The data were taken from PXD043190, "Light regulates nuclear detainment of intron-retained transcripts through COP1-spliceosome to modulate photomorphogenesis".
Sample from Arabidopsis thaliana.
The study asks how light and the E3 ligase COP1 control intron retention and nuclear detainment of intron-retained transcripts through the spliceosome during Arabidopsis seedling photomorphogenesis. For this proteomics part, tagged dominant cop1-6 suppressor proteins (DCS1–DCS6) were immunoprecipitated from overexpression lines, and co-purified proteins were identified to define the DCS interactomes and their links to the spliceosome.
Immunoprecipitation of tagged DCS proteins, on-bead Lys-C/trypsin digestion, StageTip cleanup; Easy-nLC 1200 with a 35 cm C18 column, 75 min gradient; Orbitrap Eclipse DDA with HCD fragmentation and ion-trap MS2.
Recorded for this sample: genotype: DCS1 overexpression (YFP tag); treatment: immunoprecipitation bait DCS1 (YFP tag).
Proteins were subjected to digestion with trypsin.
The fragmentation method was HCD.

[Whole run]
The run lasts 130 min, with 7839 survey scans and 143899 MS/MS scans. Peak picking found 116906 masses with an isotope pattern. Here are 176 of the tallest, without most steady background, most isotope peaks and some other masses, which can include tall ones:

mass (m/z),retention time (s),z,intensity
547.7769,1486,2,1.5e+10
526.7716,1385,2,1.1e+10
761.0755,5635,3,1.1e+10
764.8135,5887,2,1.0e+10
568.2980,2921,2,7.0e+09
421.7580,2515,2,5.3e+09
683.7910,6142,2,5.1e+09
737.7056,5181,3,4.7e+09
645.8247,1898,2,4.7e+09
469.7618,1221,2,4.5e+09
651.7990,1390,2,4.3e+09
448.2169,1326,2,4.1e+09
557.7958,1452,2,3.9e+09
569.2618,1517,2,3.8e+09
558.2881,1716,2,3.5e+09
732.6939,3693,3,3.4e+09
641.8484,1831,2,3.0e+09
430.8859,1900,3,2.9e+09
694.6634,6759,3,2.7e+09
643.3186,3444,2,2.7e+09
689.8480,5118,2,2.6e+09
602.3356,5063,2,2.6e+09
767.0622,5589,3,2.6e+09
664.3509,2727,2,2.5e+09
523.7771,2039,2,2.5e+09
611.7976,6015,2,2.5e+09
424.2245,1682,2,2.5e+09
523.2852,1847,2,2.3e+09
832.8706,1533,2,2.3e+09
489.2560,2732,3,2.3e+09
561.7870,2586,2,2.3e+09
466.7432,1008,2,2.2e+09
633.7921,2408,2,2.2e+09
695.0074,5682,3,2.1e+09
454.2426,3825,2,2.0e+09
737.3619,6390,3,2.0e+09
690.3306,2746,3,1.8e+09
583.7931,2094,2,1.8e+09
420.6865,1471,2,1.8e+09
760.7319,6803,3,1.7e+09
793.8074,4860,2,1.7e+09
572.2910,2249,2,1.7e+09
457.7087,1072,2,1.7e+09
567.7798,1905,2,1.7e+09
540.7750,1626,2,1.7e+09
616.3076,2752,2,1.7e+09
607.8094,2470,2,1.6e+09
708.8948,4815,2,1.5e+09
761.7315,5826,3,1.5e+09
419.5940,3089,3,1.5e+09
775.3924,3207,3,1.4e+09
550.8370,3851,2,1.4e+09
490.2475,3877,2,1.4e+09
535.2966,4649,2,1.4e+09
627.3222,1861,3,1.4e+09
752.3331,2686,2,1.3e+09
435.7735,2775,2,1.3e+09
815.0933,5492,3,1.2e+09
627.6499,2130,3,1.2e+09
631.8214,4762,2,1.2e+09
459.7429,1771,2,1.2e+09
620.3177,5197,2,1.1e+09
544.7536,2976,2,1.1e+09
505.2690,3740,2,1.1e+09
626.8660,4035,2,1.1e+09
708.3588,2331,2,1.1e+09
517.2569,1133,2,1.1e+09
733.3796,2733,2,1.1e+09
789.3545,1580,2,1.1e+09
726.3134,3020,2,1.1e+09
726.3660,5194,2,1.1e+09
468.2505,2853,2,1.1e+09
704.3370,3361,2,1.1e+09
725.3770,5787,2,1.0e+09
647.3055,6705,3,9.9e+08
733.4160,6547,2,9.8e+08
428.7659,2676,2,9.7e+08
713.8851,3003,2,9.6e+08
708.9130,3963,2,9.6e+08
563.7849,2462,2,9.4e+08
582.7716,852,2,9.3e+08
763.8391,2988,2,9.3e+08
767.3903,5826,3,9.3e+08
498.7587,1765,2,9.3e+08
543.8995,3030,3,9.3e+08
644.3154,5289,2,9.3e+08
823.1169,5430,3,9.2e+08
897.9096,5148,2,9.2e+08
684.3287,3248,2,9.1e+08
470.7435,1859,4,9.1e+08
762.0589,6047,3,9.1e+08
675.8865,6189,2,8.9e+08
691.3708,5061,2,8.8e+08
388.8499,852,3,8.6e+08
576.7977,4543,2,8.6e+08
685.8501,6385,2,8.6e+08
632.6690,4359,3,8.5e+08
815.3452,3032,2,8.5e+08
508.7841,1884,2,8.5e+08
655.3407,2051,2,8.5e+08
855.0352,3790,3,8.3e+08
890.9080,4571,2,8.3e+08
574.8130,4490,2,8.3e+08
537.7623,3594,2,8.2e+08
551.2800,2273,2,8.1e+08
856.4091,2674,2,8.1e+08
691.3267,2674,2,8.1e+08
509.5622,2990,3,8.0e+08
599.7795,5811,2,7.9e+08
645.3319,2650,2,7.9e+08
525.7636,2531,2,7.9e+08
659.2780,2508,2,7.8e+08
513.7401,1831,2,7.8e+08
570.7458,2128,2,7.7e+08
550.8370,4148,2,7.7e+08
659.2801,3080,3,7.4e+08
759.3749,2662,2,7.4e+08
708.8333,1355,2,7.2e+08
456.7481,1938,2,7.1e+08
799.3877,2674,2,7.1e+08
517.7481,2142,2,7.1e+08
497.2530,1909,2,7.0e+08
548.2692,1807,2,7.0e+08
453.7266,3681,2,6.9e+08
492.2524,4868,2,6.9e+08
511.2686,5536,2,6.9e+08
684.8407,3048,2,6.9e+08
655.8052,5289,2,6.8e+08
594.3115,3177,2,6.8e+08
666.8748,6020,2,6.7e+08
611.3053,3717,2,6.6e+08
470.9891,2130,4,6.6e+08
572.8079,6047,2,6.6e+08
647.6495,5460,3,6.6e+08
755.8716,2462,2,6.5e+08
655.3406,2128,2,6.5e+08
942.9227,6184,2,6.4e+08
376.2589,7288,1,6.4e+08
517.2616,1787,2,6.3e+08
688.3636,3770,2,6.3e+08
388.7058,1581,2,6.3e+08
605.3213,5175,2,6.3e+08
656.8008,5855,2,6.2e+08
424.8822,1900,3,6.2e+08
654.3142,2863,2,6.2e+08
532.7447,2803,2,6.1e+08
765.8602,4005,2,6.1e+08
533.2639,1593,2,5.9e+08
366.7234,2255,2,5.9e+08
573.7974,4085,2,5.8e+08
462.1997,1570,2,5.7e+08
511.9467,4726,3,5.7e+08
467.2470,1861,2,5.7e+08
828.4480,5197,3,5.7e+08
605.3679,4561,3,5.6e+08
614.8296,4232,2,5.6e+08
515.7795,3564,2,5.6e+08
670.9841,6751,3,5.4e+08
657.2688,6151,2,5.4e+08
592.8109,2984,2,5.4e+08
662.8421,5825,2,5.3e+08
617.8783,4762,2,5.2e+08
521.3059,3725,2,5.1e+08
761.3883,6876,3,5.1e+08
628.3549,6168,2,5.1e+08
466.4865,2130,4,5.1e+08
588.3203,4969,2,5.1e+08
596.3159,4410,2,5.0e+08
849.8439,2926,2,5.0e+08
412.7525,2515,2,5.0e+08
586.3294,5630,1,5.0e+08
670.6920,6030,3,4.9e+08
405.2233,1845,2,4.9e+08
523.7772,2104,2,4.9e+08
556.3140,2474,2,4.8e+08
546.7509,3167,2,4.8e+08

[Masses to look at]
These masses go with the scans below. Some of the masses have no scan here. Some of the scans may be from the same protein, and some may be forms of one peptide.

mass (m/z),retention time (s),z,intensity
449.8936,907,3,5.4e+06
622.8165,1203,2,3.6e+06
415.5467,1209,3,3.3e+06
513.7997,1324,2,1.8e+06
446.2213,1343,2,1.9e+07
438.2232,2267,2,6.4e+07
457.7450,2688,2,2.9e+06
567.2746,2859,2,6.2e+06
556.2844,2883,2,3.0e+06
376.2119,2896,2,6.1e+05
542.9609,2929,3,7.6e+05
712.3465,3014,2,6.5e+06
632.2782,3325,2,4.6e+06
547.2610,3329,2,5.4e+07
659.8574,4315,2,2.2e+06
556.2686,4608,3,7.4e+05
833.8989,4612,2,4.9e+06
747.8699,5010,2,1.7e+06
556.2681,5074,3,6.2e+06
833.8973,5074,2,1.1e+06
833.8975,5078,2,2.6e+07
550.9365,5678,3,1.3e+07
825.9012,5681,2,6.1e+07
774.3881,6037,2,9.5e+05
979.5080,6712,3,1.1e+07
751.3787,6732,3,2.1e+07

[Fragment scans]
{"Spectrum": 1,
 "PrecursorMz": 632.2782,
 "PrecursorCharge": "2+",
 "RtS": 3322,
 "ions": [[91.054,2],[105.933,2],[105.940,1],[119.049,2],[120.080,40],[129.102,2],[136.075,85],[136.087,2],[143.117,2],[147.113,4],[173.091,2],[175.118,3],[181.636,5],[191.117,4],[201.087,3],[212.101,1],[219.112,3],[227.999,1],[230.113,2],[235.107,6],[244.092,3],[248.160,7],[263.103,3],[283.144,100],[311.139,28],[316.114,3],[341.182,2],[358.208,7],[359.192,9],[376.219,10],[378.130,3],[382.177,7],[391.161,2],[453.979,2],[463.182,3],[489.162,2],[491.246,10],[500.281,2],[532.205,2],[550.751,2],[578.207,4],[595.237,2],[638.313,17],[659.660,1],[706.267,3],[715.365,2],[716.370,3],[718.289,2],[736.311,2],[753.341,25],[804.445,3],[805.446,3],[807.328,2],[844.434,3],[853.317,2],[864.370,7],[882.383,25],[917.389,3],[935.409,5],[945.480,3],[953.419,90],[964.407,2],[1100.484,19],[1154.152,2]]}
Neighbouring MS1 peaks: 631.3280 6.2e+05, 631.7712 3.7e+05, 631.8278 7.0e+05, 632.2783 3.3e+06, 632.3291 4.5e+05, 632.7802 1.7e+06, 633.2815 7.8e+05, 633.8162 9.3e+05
Assignments:
120.080	immonium F
129.102	y1-H2O+
136.075	immonium Y
147.113	y1+
173.091	int. AE-CO
191.117	int. FA-CO
201.087	int. AE
212.101	int. QT-H2O
219.112	int. FA
230.113	int. QT
235.107	int. DF-CO
244.092	int. DQ
248.160	y2+
263.103	int. DF
283.144	a2+
311.139	b2+
316.114	int. AED
358.208	y3-H2O+
359.192	y3-NH3+
376.219	y3+
378.130	int. DFD
382.177	b3+
391.161	int. FDQ
463.182	int. FAED
491.246	y4+
550.751	y9++
638.313	y5+
736.311	y6-NH3+
753.341	y6+
864.370	y7-H2O+
882.383	y7+
935.409	y8-H2O+
953.419	y8+
1100.484	y9+
Best candidate: YFAEDFDQTK
Confidence: high

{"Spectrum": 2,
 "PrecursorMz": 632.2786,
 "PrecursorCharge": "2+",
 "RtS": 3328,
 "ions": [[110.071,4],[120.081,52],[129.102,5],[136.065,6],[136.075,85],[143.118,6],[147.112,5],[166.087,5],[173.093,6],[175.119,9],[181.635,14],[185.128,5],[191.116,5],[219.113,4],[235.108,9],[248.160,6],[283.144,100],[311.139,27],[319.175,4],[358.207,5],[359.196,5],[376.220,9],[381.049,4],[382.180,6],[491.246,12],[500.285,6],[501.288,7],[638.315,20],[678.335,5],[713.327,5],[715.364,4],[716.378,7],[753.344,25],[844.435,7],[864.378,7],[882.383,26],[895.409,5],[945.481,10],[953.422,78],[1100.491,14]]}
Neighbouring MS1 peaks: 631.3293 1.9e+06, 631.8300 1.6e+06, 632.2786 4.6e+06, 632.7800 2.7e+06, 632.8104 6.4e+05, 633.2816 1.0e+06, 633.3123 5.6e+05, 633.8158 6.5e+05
Same precursor as scan 1 and at about the same time. Shared peaks include scan 1's y2+, y3+, y4+, y5+, y6+, y7+, y8+ and y9+.
Assignments:
120.081	immonium F
129.102	y1-H2O+
136.075	immonium Y
147.112	y1+
191.116	int. FA-CO
219.113	int. FA
248.160	y2+
283.144	a2+
311.139	b2+
358.207	y3-H2O+
359.196	y3-NH3+
376.220	y3+
382.180	b3+
491.246	y4+
638.315	y5+
753.344	y6+
864.378	y7-H2O+
882.383	y7+
953.422	y8+
1100.491	y9+
Best candidate: YFAEDFDQTK
Confidence: high

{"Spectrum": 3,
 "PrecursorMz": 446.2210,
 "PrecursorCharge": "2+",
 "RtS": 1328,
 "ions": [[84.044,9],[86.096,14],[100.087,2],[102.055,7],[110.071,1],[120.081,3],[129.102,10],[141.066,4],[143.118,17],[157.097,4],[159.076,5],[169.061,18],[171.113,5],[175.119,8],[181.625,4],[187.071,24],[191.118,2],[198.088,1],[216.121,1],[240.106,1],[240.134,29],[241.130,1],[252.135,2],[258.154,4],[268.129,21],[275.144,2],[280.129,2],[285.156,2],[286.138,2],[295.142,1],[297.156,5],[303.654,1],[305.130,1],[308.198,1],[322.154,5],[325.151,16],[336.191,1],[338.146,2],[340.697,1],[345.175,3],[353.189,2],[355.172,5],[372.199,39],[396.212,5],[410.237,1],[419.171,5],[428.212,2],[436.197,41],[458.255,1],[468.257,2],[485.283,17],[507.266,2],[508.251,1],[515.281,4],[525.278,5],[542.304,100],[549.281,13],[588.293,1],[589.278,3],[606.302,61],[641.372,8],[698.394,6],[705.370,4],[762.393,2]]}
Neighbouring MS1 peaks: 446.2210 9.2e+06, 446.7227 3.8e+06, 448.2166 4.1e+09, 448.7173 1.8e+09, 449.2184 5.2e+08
Assignments:
84.044	immonium E-H2O
86.096	immonium L/I
102.055	a1+
129.102	int. GV-CO
143.118	int. GL-CO
157.097	int. GV
159.076	a2+
169.061	b2-H2O+
171.113	int. GL
175.119	y1+
187.071	b2+
258.154	y2-CH4SO+
268.129	b3-H2O+
275.144	y4++
285.156	int. GLN
286.138	b3+
295.142	y5-NH3++
303.654	y5++
305.130	y2-NH3+
322.154	y2+
325.151	b4-H2O+
353.189	y6++
372.199	y3-CH4SO+
419.171	y3-NH3+
436.197	y3+
485.283	y4-CH4SO+
542.304	y5-CH4SO+
549.281	y4+
589.278	y5-NH3+
606.302	y5+
641.372	y6-CH4SO+
698.394	y7-CH4SO+
705.370	y6+
762.393	y7+
Best candidate: EGVGLNM[Oxidation]R
Confidence: high

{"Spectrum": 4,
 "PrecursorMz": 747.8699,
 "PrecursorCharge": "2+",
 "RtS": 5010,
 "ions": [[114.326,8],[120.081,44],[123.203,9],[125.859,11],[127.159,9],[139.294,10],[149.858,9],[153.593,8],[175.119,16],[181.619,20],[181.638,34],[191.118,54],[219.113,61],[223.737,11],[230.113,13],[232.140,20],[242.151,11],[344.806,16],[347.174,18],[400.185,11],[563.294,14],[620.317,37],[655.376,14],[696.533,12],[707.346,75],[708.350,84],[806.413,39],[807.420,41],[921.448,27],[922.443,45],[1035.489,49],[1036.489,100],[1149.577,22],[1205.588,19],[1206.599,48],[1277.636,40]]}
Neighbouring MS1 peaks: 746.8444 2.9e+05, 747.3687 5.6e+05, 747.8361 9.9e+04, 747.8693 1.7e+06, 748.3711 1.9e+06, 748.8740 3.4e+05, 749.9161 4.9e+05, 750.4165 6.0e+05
Assignments:
120.081	immonium F
175.119	y1+
191.118	a2+
219.113	b2+
232.140	y2+
242.151	int. AGL
347.174	b4+
400.185	int. GLND
563.294	y5+
620.317	y6+
707.346	y7+
806.413	y8+
921.448	y9+
1035.489	y10+
1205.588	y12+
Best candidate: AFAGLNDVSGPSFGR
Confidence: high

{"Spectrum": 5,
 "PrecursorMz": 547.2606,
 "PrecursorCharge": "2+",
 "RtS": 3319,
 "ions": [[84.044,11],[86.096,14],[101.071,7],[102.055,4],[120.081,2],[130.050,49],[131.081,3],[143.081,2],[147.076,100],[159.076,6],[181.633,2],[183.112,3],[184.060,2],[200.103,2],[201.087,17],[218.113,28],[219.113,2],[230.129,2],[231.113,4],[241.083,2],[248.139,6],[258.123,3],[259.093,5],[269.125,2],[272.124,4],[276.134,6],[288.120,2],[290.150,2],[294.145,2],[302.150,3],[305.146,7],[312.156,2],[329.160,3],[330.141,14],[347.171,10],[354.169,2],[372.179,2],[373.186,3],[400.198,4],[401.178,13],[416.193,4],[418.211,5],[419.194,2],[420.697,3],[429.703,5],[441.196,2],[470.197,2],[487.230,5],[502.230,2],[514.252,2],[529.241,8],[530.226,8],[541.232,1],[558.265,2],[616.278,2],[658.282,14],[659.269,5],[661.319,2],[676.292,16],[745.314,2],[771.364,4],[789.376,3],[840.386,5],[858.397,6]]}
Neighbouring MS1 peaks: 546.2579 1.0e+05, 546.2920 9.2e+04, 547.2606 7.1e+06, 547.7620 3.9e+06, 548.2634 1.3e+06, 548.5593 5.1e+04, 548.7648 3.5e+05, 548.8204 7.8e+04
Assignments: nothing assigned
Best candidate: none found

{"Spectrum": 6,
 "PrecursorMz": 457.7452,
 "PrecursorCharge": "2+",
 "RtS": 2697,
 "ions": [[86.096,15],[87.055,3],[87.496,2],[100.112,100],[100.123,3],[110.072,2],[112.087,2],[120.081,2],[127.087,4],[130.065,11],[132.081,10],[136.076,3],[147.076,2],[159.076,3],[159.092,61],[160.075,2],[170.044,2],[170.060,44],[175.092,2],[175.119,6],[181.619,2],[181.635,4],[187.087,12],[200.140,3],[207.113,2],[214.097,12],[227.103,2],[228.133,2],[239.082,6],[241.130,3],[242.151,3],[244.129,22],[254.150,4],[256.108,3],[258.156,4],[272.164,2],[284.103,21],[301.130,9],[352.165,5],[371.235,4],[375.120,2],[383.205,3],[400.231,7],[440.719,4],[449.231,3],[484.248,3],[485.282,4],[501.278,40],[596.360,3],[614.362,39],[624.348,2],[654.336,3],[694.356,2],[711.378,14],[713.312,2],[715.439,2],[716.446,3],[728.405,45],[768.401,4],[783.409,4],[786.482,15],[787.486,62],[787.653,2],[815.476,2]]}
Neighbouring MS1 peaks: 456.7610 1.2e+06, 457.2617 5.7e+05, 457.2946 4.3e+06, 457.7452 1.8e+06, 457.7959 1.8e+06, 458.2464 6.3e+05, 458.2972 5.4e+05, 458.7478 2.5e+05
Assignments:
86.096	immonium L/I
87.055	immonium N
112.087	immonium R-NH3
147.076	y1+
159.092	immonium W
200.140	int. NI-CO
227.103	y2-NH3+
228.133	int. NI
244.129	y2+
258.156	int. TR
284.103	b2-NH3+
301.130	b2+
383.205	y3-NH3+
400.231	y3+
449.231	p-NH3++
484.248	y4-NH3+
485.282	int. NITR
501.278	y4+
614.362	y5+
654.336	b5-NH3+
711.378	y6-NH3+
728.405	y6+
Best candidate: WNITRPQ
Confidence: high

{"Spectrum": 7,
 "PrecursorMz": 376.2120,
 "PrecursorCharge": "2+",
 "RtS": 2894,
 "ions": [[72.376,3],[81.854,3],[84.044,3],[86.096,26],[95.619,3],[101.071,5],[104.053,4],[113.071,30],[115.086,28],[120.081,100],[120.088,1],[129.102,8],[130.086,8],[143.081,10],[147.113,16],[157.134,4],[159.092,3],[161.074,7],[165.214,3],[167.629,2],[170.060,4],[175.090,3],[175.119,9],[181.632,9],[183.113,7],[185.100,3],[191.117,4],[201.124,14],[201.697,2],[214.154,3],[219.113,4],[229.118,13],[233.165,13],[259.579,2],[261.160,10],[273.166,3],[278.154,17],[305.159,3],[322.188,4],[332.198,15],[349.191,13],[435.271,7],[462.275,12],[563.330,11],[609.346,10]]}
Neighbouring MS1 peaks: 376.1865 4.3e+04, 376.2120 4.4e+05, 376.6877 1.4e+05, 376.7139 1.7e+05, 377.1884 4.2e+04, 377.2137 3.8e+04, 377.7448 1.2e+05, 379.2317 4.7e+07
Assignments:
86.096	immonium L/I
104.053	immonium M
115.086	a2+
120.081	immonium F
129.102	y1-H2O+
130.086	y1-NH3+
143.081	b2+
147.113	y1+
191.117	int. AF-CO
219.113	int. AF
233.165	int. FL-CO
261.160	int. FL
278.154	y2+
332.198	int. AFL
349.191	y3+
462.275	y4+
609.346	y5+
Best candidate: AAFLAMK
Confidence: fairly high

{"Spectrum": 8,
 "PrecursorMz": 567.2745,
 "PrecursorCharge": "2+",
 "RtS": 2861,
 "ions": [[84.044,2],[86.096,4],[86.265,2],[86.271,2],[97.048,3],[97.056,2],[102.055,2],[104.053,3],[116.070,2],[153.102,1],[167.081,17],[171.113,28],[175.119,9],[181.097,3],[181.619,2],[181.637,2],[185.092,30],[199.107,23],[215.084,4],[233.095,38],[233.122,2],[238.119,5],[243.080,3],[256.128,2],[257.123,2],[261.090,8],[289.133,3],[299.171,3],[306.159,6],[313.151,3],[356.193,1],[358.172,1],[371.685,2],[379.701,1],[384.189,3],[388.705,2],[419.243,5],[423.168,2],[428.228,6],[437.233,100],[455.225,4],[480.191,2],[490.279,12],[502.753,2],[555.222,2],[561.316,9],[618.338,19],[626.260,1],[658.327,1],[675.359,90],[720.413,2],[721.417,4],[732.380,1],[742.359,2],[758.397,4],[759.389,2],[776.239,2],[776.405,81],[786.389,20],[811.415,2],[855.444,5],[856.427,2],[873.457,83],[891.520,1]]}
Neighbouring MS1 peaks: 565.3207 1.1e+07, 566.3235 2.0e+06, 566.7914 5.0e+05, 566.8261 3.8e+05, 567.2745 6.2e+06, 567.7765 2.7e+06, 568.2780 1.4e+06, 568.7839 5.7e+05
Assignments:
84.044	immonium E-H2O
86.096	immonium L/I
102.055	a1+
104.053	immonium M
171.113	int. PT-CO
175.119	y1+
181.097	int. PT-H2O
199.107	int. PT
233.095	a2+
238.119	int. PTG-H2O
243.080	b2-H2O+
256.128	int. PTG
257.123	int. GGAA
261.090	b2+
289.133	y2-NH3+
306.159	y2+
313.151	int. PTGG
379.701	y8-H2O++
384.189	int. PTGGA
388.705	y8++
419.243	y3+
428.228	y9-H2O++
437.233	y9++
455.225	int. PTGGAA
490.279	y4+
502.753	y10++
555.222	b6-H2O+
561.316	y5+
618.338	y6+
626.260	b7-H2O+
658.327	y7-NH3+
675.359	y7+
758.397	y8-H2O+
776.405	y8+
855.444	y9-H2O+
856.427	y9-NH3+
873.457	y9+
Best candidate: EMPTGGAAIMR
Confidence: high

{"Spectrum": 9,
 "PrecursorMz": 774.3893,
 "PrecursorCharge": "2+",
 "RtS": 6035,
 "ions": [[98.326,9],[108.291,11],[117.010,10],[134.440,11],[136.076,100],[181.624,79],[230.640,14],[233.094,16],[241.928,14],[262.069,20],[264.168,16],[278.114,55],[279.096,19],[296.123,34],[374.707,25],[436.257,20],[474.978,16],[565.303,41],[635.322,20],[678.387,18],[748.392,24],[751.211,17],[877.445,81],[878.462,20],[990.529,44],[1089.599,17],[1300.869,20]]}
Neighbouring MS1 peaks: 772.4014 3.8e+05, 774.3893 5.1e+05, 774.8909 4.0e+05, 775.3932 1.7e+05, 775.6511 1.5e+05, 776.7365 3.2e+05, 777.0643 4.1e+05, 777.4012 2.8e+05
Assignments:
136.076	immonium Y
278.114	y2-H2O+
279.096	y2-NH3+
296.123	y2+
436.257	int. PPAGI
565.303	int. PPAGIE
635.322	b7+
748.392	b8+
877.445	b9+
990.529	b10+
1089.599	b11+
Best candidate: NPTPPAGIEIVYNY
Confidence: fairly high

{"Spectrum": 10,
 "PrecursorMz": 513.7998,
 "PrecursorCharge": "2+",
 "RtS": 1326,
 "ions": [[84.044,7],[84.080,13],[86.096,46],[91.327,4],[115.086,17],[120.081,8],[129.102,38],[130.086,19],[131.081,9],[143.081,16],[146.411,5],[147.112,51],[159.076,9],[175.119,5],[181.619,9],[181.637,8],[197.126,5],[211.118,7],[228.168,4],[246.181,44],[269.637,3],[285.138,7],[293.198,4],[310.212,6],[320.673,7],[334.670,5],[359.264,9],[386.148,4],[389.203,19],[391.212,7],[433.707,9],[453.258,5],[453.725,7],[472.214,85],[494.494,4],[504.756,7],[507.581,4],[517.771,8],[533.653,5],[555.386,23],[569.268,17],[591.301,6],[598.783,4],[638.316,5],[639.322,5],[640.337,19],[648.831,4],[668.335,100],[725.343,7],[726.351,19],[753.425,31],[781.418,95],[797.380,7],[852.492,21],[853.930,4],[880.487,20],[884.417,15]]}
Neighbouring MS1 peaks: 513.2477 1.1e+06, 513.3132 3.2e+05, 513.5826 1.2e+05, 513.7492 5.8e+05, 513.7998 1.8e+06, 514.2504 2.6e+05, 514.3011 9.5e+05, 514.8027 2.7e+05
Assignments:
84.044	immonium E-H2O
84.080	immonium K-NH3
86.096	immonium L/I
129.102	y1-H2O+
130.086	y1-NH3+
147.112	y1+
197.126	int. PV
211.118	b2-NH3+
228.168	y2-H2O+
246.181	y2+
285.138	b5++
310.212	int. PVI
334.670	b6++
359.264	y3+
391.212	b7++
472.214	b4+
555.386	y5+
569.268	b5+
640.337	a6+
668.335	b6+
753.425	a7+
781.418	b7+
852.492	a8+
880.487	b8+
Best candidate: AREDPVIVK
Confidence: fairly high

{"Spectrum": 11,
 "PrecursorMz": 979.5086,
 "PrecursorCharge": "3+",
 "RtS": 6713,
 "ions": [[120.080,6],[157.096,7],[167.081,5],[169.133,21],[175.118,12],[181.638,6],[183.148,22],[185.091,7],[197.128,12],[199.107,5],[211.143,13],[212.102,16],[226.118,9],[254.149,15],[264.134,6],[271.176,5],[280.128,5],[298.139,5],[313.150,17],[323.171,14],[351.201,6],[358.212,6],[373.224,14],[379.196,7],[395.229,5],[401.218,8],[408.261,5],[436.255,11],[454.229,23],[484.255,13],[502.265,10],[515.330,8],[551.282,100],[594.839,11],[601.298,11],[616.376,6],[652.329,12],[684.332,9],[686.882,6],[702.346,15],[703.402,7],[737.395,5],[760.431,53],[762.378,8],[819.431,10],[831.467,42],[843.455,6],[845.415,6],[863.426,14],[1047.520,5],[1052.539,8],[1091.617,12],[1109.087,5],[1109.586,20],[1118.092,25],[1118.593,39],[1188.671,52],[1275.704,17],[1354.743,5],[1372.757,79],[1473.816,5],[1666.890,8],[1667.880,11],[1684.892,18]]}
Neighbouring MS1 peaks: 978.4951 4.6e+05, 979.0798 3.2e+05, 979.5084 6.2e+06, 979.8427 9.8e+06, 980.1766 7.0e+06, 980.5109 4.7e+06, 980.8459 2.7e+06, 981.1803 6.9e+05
Assignments:
120.080	immonium F
157.096	int. VG
167.081	int. PS-H2O
169.133	int. PV-CO
175.118	y1+
183.148	int. PI-CO
185.091	int. PS
197.128	int. PV
199.107	int. TP
211.143	int. PI
212.102	int. PN
226.118	int. PQ
254.149	int. PVG
271.176	y2-NH3+
280.128	b3-H2O+
298.139	b3+
313.150	int. PNT
323.171	int. PPQ
358.212	int. PIF
379.196	b4-H2O+
395.229	int. PSPI
401.218	int. PVGF
436.255	int. PPQL
454.229	b5+
502.265	int. PVGFT
515.330	y5+
551.282	int. PPQLD
594.839	y12++
601.298	b6+
616.376	y6+
684.332	b7-H2O+
686.882	y14++
702.346	b7+
703.402	y7+
760.431	y8+
831.467	y9+
1091.617	y11+
1109.087	y22-H2O++
1109.586	y22-NH3++
1118.092	y22++
1118.593	y22++ isotope
1188.671	y12+
1275.704	y13+
1354.743	y14-H2O+
1372.757	y14+
1473.816	y15+
1666.890	y17-H2O+
1667.880	y17-NH3+
1684.892	y17+
Best candidate: EAPVGFTPPQLDPNTPSPIFAGSTGGLLR
Confidence: high

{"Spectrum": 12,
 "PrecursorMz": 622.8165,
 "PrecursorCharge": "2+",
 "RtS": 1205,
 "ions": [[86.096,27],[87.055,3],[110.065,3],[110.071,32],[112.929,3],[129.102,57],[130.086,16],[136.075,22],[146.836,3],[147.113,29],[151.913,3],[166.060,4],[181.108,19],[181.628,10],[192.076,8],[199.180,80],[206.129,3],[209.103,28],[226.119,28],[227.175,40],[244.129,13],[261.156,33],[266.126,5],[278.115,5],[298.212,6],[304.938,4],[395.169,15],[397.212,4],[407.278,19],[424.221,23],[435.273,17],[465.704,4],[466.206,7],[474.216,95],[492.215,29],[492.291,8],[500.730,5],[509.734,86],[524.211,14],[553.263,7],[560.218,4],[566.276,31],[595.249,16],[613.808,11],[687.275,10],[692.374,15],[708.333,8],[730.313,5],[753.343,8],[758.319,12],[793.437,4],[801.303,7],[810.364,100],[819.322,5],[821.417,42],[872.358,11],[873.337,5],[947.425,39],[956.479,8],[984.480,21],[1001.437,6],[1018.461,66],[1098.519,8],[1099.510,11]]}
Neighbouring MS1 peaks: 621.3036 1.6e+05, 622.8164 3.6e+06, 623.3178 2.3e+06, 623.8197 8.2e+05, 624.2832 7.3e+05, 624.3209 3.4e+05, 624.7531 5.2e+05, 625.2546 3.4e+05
Assignments:
86.096	immonium L/I
87.055	immonium N
110.071	immonium H
129.102	y1-H2O+
130.086	y1-NH3+
136.075	immonium Y
147.113	y1+
181.108	int. AH-CO
199.180	a2+
209.103	int. AH
227.175	b2+
244.129	y2-NH3+
261.156	y2+
266.126	int. AHG
278.115	int. YN
298.212	b3+
395.169	int. AHGE
407.278	a4+
424.221	y3+
435.273	b4+
465.704	y8-NH3++
474.216	y8++
492.291	b5+
500.730	y9-H2O++
509.734	y9++
553.263	y4+
566.276	y10++
613.808	p-H2O++
692.374	b7+
753.343	y6+
810.364	y7+
821.417	b8+
947.425	y8+
956.479	a9+
984.480	b9+
1001.437	y9-NH3+
1018.461	y9+
1098.519	b10+
Best candidate: LIAHGEAEYNK
Confidence: high

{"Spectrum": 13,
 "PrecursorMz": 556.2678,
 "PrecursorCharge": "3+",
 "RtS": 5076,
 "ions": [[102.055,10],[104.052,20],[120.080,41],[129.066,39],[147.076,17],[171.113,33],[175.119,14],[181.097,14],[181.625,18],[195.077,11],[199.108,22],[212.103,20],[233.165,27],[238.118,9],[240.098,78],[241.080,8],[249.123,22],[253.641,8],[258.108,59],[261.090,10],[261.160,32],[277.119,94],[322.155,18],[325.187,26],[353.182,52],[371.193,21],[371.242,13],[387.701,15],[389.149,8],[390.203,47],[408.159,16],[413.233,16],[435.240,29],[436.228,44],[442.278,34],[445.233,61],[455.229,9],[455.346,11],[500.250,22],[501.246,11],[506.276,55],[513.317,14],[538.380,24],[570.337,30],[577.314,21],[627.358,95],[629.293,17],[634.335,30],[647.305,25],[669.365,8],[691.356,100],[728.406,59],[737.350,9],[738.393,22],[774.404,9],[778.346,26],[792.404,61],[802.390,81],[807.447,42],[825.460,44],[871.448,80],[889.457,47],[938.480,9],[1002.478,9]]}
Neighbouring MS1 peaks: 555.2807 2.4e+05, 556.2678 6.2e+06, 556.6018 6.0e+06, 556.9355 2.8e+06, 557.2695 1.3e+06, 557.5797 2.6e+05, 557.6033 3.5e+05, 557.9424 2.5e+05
Assignments:
102.055	a1+
104.052	immonium M
120.080	immonium F
129.066	int. GA
171.113	int. PT-CO
175.119	y1+
181.097	int. PT-H2O
199.108	int. PT
233.165	int. IF-CO
240.098	b2-H2O+
241.080	b2-NH3+
249.123	int. FE-CO
253.641	y4++
258.108	b2+
261.090	int. EM
261.160	int. IF
277.119	int. FE
322.155	y2+
353.182	b3-H2O+
371.193	b3+
371.242	y3-CH4SO+
387.701	y8-H2O++
390.203	int. IFE
408.159	int. FEM
413.233	y9-CH4SO++
435.240	y3+
436.228	y9-H2O++
442.278	y4-CH4SO+
445.233	y9++
455.229	int. PTGGAA
500.250	b4-H2O+
506.276	y4+
513.317	y5-CH4SO+
570.337	y6-CH4SO+
577.314	y5+
627.358	y7-CH4SO+
629.293	b5-H2O+
634.335	y6+
647.305	b5+
691.356	y7+
728.406	y8-CH4SO+
778.346	b6+
792.404	y8+
825.460	y9-CH4SO+
871.448	y9-H2O+
889.457	y9+
1002.478	y10-H2O+
Best candidate: EQIFEMPTGGAAIM[Oxidation]R
Confidence: high

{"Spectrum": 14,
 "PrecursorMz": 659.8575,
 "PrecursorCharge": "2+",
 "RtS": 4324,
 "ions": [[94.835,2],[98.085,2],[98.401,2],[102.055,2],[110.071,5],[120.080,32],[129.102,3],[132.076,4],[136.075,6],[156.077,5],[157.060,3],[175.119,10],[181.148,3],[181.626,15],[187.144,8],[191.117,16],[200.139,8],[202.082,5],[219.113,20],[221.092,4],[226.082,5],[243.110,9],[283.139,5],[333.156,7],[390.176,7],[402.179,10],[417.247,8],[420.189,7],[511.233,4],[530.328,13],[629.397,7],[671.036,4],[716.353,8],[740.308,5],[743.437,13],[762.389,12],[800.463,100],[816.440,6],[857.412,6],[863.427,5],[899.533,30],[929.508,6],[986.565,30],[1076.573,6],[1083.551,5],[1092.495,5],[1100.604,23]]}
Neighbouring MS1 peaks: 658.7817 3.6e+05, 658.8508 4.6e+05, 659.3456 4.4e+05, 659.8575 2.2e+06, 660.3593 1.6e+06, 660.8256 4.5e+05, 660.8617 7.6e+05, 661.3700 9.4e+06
Assignments:
102.055	immonium E
120.080	immonium F
175.119	y1+
191.117	a2+
202.082	int. NS
219.113	b2+
333.156	b3+
402.179	b4-H2O+
417.247	y3+
420.189	b4+
530.328	y4+
629.397	y5+
743.437	y6+
800.463	y7+
899.533	y8+
986.565	y9+
1100.604	y10+
Best candidate: FANSVGNVLIER
Confidence: high

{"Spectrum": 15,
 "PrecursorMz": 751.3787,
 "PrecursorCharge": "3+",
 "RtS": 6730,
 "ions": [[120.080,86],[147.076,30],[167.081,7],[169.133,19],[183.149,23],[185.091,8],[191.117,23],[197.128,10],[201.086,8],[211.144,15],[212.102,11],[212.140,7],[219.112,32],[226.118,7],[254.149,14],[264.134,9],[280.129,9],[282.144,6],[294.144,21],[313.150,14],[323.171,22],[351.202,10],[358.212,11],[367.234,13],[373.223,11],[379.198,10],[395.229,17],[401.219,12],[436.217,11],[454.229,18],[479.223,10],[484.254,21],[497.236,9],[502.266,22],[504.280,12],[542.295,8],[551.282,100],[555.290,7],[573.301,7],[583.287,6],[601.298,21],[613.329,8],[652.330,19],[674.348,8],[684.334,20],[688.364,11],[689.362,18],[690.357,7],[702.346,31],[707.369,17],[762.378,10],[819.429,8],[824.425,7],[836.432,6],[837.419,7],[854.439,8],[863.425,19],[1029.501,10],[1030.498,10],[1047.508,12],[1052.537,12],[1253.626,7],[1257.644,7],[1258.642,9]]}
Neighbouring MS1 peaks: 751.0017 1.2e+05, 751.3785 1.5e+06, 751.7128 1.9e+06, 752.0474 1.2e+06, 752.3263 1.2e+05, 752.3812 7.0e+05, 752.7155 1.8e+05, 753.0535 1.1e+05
Compared with scan 11, this peptide measures about 684.39 Da lighter. Recurring here: that scan's b5+, b6+ and b7+. Moved by the same mass: that scan's y9+ to 147.076 (y2+ here), y12+ to 504.280 (y5+ here), y14+ to 688.364 (y7+ here).
Assignments:
120.080	immonium F
147.076	y2+
201.086	b2+
254.149	int. PVG
264.134	int. PSP-H2O
280.129	b3-H2O+
282.144	int. PSP
294.144	y3+
313.150	int. PNT
323.171	int. PPQ
358.212	int. PIF
379.198	b4-H2O+
395.229	int. PSPI
401.219	int. PVGF
436.217	b5-H2O+
454.229	b5+
497.236	int. PNTPS
502.266	int. PVGFT
504.280	y5+
542.295	int. PSPIF
551.282	int. PPQLD
573.301	y6-H2O+
583.287	b6-H2O+
601.298	b6+
613.329	int. PSPIFA
652.330	y19+++
674.348	a7+
684.334	b7-H2O+
688.364	y7+
702.346	b7+
Best candidate: EAPVGFTPPQLDPNTPSPIFAG
Confidence: fairly high

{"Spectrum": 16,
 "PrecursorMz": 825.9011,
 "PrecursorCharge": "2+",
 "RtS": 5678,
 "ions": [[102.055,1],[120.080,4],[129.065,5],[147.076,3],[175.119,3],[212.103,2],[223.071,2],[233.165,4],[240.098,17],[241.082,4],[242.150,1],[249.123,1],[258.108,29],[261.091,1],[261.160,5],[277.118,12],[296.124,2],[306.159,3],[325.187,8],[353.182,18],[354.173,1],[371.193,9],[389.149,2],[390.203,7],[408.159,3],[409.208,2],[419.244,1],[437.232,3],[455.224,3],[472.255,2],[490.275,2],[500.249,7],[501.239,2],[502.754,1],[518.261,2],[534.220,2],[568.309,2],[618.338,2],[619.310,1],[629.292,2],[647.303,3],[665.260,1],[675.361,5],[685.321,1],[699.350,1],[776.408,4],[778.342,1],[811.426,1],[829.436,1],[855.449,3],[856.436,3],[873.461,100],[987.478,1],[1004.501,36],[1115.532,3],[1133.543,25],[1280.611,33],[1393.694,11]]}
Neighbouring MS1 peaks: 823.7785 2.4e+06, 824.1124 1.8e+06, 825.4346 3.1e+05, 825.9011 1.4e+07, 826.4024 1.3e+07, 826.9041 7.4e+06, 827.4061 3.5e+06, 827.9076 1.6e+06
Compared with scan 13, this peptide measures about 15.99 Da lighter. Recurring here: that scan's b2+, b3+, b5+, b6+ and y1+. Moved by the same mass: scan 13's y2+ to 306.159, y3+ to 419.244, y4+ to 490.275, y6+ to 618.338, y7+ to 675.361.
Assignments:
102.055	a1+
120.080	immonium F
129.065	int. GA
175.119	y1+
233.165	int. IF-CO
240.098	b2-H2O+
241.082	b2-NH3+
242.150	int. QI
249.123	int. FE-CO
258.108	b2+
261.091	int. EM
261.160	int. IF
277.118	int. FE
306.159	y2+
353.182	b3-H2O+
371.193	b3+
390.203	int. IFE
408.159	int. FEM
419.244	y3+
437.232	y9++
455.224	int. PTGGAA
490.275	y4+
500.249	b4-H2O+
501.239	b4-NH3+
502.754	y10++
518.261	b4+
618.338	y6+
619.310	a5+
629.292	b5-H2O+
647.303	b5+
675.361	y7+
776.408	y8+
778.342	b6+
855.449	y9-H2O+
856.436	y9-NH3+
873.461	y9+
987.478	y10-NH3+
1004.501	y10+
1115.532	y11-H2O+
1133.543	y11+
1280.611	y12+
1393.694	y13+
Best candidate: EQIFEMPTGGAAIMR
Confidence: high

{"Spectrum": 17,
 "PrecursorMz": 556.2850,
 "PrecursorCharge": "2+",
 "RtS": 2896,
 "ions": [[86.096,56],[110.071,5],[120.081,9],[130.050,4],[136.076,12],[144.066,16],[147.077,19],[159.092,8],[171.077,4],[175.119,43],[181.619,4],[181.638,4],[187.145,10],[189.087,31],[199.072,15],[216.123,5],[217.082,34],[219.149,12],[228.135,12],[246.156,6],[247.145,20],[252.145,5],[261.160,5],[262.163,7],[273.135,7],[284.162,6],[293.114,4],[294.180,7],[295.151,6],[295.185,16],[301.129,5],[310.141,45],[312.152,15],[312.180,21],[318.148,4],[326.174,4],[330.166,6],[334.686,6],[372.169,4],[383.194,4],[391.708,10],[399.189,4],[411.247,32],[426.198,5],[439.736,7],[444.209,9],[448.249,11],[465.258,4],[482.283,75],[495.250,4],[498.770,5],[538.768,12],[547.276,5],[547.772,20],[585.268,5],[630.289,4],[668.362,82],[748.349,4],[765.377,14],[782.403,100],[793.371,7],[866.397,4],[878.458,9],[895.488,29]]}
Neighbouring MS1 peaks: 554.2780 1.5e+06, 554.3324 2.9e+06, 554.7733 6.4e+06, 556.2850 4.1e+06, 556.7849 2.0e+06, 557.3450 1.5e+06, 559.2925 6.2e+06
Assignments:
86.096	immonium L/I
110.071	immonium H
159.092	immonium W
175.119	y1+
189.087	a2+
199.072	b2-H2O+
217.082	b2+
228.135	int. LN
273.135	int. NW-CO
295.151	y2-NH3+
301.129	int. NW
312.152	b3-H2O+
312.180	y2+
326.174	y5-NH3++
330.166	b3+
334.686	y5++
372.169	int. NWA
383.194	y6-NH3++
391.708	y6++
411.247	y3+
426.198	b4-H2O+
439.736	y7-NH3++
444.209	b4+
448.249	y7++
465.258	y4-NH3+
482.283	y4+
498.770	y8++
547.276	p-H2O++
547.772	p-NH3++
630.289	b5+
668.362	y5+
765.377	y6-NH3+
782.403	y6+
878.458	y7-NH3+
895.488	y7+
Best candidate: DTLNWAVHR
Confidence: high

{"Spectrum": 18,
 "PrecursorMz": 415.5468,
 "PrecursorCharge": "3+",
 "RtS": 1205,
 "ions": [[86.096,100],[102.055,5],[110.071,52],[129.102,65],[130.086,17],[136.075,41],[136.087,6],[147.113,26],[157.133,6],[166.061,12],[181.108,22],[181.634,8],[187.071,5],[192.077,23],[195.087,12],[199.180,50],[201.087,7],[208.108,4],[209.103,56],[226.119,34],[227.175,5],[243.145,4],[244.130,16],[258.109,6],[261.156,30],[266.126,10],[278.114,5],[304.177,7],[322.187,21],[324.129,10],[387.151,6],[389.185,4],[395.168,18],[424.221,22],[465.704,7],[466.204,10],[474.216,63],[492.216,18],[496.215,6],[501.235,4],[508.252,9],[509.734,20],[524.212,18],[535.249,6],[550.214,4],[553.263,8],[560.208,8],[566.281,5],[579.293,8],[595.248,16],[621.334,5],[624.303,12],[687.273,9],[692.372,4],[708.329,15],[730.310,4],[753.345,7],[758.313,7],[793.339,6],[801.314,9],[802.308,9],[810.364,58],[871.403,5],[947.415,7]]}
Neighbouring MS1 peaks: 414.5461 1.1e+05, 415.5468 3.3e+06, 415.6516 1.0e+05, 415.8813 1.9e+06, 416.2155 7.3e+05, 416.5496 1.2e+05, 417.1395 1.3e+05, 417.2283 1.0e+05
The same neutral mass as scan 12, in a different charge state and at about the same time. Shared peaks include scan 12's y3+, y4+, y6+, y7+, y8+, y8++, y9++ and y10++.
Assignments:
86.096	immonium L/I
102.055	immonium E
110.071	immonium H
129.102	y1-H2O+
130.086	y1-NH3+
136.075	immonium Y
147.113	y1+
181.108	int. AH-CO
187.071	int. GE
195.087	int. HG
199.180	a2+
201.087	int. EA
209.103	int. AH
227.175	b2+
243.145	y2-H2O+
244.130	y2-NH3+
258.109	int. GEA
261.156	y2+
266.126	int. AHG
278.114	int. YN
322.187	int. IAH
324.129	int. HGE
387.151	int. GEAE
395.168	int. AHGE
424.221	y3+
465.704	y8-NH3++
474.216	y8++
509.734	y9++
535.249	y4-H2O+
553.263	y4+
566.281	y10++
621.334	b6+
624.303	y5+
692.372	b7+
753.345	y6+
793.339	y7-NH3+
810.364	y7+
947.415	y8+
Best candidate: LIAHGEAEYNK
Confidence: high

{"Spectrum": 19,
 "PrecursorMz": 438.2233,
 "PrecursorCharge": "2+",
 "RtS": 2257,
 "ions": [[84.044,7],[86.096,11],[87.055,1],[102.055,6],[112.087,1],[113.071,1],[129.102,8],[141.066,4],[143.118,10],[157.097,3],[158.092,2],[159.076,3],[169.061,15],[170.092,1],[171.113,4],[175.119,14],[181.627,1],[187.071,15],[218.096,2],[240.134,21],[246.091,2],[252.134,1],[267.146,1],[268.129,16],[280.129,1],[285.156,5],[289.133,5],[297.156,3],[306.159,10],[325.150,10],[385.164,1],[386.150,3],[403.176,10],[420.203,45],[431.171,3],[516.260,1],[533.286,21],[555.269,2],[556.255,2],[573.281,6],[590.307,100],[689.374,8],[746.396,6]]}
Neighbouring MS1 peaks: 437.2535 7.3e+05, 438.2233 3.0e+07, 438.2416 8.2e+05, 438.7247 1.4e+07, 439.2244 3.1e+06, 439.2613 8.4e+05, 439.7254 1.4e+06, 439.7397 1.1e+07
Compared with scan 3, the neutral mass is about 16.00 Da lighter. Recurring here: scan 3's b2+ and y1+. Moved by the same mass, divided by the ion's charge: that scan's y2+ to 306.159, y3+ to 420.203, y4+ to 533.286, y4++ to 267.146, y5+ to 590.307.
Assignments:
84.044	immonium E-H2O
86.096	immonium L/I
87.055	immonium N
102.055	a1+
112.087	immonium R-NH3
129.102	int. GV-CO
143.118	int. GL-CO
157.097	int. GV
158.092	y1-NH3+
159.076	a2+
169.061	b2-H2O+
171.113	int. GL
175.119	y1+
187.071	b2+
218.096	int. NM-CO
246.091	int. NM
267.146	y4++
268.129	b3-H2O+
285.156	int. GLN
289.133	y2-NH3+
306.159	y2+
325.150	b4-H2O+
403.176	y3-NH3+
420.203	y3+
516.260	y4-NH3+
533.286	y4+
573.281	y5-NH3+
590.307	y5+
689.374	y6+
746.396	y7+
Best candidate: EGVGLNMR
Confidence: high

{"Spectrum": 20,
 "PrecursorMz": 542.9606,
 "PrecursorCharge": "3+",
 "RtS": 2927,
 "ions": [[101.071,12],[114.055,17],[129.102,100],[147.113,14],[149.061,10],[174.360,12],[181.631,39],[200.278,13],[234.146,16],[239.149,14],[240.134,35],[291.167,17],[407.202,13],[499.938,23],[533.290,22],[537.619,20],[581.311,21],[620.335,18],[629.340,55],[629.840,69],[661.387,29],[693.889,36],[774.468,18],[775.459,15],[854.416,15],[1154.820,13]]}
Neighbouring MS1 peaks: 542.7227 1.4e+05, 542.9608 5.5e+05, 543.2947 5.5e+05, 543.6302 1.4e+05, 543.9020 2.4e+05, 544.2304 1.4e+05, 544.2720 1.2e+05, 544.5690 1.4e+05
Assignments:
101.071	immonium Q
114.055	b1+
129.102	y1-H2O+
147.113	y1+
234.146	y2+
291.167	y3+
533.290	y5+
620.335	y11-H2O++
629.340	y11++
629.840	y11++ isotope
661.387	y6+
774.468	y7+
Best candidate: [Acetyl]-AQKPEEQLKELGSK
Confidence: high

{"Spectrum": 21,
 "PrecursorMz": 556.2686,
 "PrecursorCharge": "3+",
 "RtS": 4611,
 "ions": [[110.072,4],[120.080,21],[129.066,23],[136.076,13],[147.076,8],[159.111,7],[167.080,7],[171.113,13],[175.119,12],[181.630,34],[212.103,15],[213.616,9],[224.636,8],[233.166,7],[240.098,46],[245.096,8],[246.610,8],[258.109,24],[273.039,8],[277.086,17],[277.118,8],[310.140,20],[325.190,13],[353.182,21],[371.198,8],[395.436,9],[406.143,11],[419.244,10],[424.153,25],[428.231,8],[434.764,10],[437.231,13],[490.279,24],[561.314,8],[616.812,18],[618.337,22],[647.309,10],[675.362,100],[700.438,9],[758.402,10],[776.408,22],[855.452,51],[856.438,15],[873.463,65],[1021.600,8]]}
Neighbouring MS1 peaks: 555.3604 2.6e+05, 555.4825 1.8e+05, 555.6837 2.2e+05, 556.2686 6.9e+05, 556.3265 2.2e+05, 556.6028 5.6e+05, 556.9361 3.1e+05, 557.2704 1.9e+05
Same precursor as scan 13, but 8 min earlier. A modification may sit on another residue here, which would move the fragments between the two sites. Shared peaks include scan 13's b2+, b3+, b5+ and y1+.
Assignments:
120.080	immonium F
129.066	int. GA
175.119	y1+
240.098	b2-H2O+
245.096	int. M[Oxidation]P
258.109	b2+
277.086	int. EM[Oxidation]
277.118	int. FE
353.182	b3-H2O+
371.198	b3+
406.143	int. FEM[Oxidation]-H2O
419.244	y3+
424.153	int. FEM[Oxidation]
428.231	y9-H2O++
437.231	y9++
490.279	y4+
561.314	y5+
618.337	y6+
647.309	b5+
675.362	y7+
758.402	y8-H2O+
776.408	y8+
855.452	y9-H2O+
856.438	y9-NH3+
873.463	y9+
Best candidate: EQIFEM[Oxidation]PTGGAAIMR
Confidence: high

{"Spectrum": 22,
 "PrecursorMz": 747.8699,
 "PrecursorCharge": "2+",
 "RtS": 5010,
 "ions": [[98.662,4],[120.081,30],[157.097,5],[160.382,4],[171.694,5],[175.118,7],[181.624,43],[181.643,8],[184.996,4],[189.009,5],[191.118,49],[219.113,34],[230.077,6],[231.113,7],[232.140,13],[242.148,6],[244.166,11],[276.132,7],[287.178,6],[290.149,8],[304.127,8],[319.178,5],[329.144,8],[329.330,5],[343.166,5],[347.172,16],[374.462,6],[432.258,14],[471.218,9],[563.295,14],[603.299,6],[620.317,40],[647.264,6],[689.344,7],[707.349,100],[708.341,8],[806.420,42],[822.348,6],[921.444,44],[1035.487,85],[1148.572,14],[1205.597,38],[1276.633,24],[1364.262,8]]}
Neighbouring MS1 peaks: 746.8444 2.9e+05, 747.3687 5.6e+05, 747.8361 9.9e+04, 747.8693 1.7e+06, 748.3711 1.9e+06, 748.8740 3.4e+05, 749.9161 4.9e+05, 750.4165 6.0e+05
The same precursor as scan 4 and at about the same time. Recurring here: that scan's y2+, y5+, y6+, y7+, y8+, y9+, y10+ and y12+.
Assignments:
120.081	immonium F
175.118	y1+
191.118	a2+
219.113	b2+
230.077	int. ND
232.140	y2+
242.148	int. AGL
290.149	b3+
319.178	a4+
329.144	int. NDV
347.172	b4+
563.295	y5+
603.299	y12++
620.317	y6+
689.344	y7-H2O+
707.349	y7+
806.420	y8+
921.444	y9+
1035.487	y10+
1148.572	y11+
1205.597	y12+
1276.633	y13+
Best candidate: AFAGLNDVSGPSFGR
Confidence: high

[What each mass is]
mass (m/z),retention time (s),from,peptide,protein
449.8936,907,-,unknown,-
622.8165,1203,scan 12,LIAHGEAEYNK,CIB22
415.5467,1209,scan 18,LIAHGEAEYNK,CIB22
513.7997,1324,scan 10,AREDPVIVK,AtTam37 zinc finger domain-containing protein (Q9FN40)
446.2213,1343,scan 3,EGVGLNM[Oxidation]R,psaD1 (or a close relative)
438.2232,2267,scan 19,EGVGLNMR,psaD1 (or a close relative)
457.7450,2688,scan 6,WNITRPQ,SEC24B (or a close relative)
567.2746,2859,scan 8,EMPTGGAAIMR,psaD1 (or a close relative)
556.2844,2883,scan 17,DTLNWAVHR,CIB22
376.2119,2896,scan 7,AAFLAMK,SEC24B (or a close relative)
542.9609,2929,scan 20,[Acetyl]-AQKPEEQLKELGSK,PDS5A
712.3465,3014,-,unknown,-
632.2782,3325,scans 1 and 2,YFAEDFDQTK,FLN1
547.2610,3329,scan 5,unknown,-
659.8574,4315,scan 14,FANSVGNVLIER,Coatomer subunit zeta (A0A7G2DVM6)
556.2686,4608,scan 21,EQIFEM[Oxidation]PTGGAAIMR,psaD1 (or a close relative)
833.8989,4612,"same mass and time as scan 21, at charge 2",EQIFEM[Oxidation]PTGGAAIMR,psaD1 (or a close relative)
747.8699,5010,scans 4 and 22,AFAGLNDVSGPSFGR,PDS5A
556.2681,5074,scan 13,EQIFEMPTGGAAIM[Oxidation]R,psaD1 (or a close relative)
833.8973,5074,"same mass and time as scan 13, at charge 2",EQIFEMPTGGAAIM[Oxidation]R,psaD1 (or a close relative)
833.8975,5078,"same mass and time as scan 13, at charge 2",EQIFEMPTGGAAIM[Oxidation]R,psaD1 (or a close relative)
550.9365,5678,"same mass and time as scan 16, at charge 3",EQIFEMPTGGAAIMR,psaD1 (or a close relative)
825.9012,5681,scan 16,EQIFEMPTGGAAIMR,psaD1 (or a close relative)
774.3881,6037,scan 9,NPTPPAGIEIVYNY,CIB22
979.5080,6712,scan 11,EAPVGFTPPQLDPNTPSPIFAGSTGGLLR,psaD1 (or a close relative)
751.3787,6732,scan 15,EAPVGFTPPQLDPNTPSPIFAG,psaD1 (or a close relative)

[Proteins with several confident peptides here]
- Scans 3, 8, 11, 13, 15, 16, 19 and 21: 5 peptides of Photosystem I reaction center subunit II-1, chloroplastic (psaD1, Q9S7H1). These scans cover residues 62-90, 107-121 and 180-187 of its 208 residues. Each could also come from a close relative.
- Scans 4, 20 and 22: 2 peptides of Sister chromatid cohesion protein PDS5 homolog A (PDS5A, B6EUB3). These scans cover residues 2-15 and 108-122 of its 1605 residues.
- Scans 6 and 7: 2 peptides of Protein transport protein SEC24 B (SEC24B, Q9M291). These scans cover residues 626-632 and 743-749 of its 1096 residues. Each could also come from a close relative.
- Scans 9, 12, 17 and 18: 3 peptides of NADH dehydrogenase [ubiquinone] 1 beta subcomplex subunit 9 (CIB22, Q945M1). These scans cover residues 30-38, 67-77 and 98-111 of its 117 residues.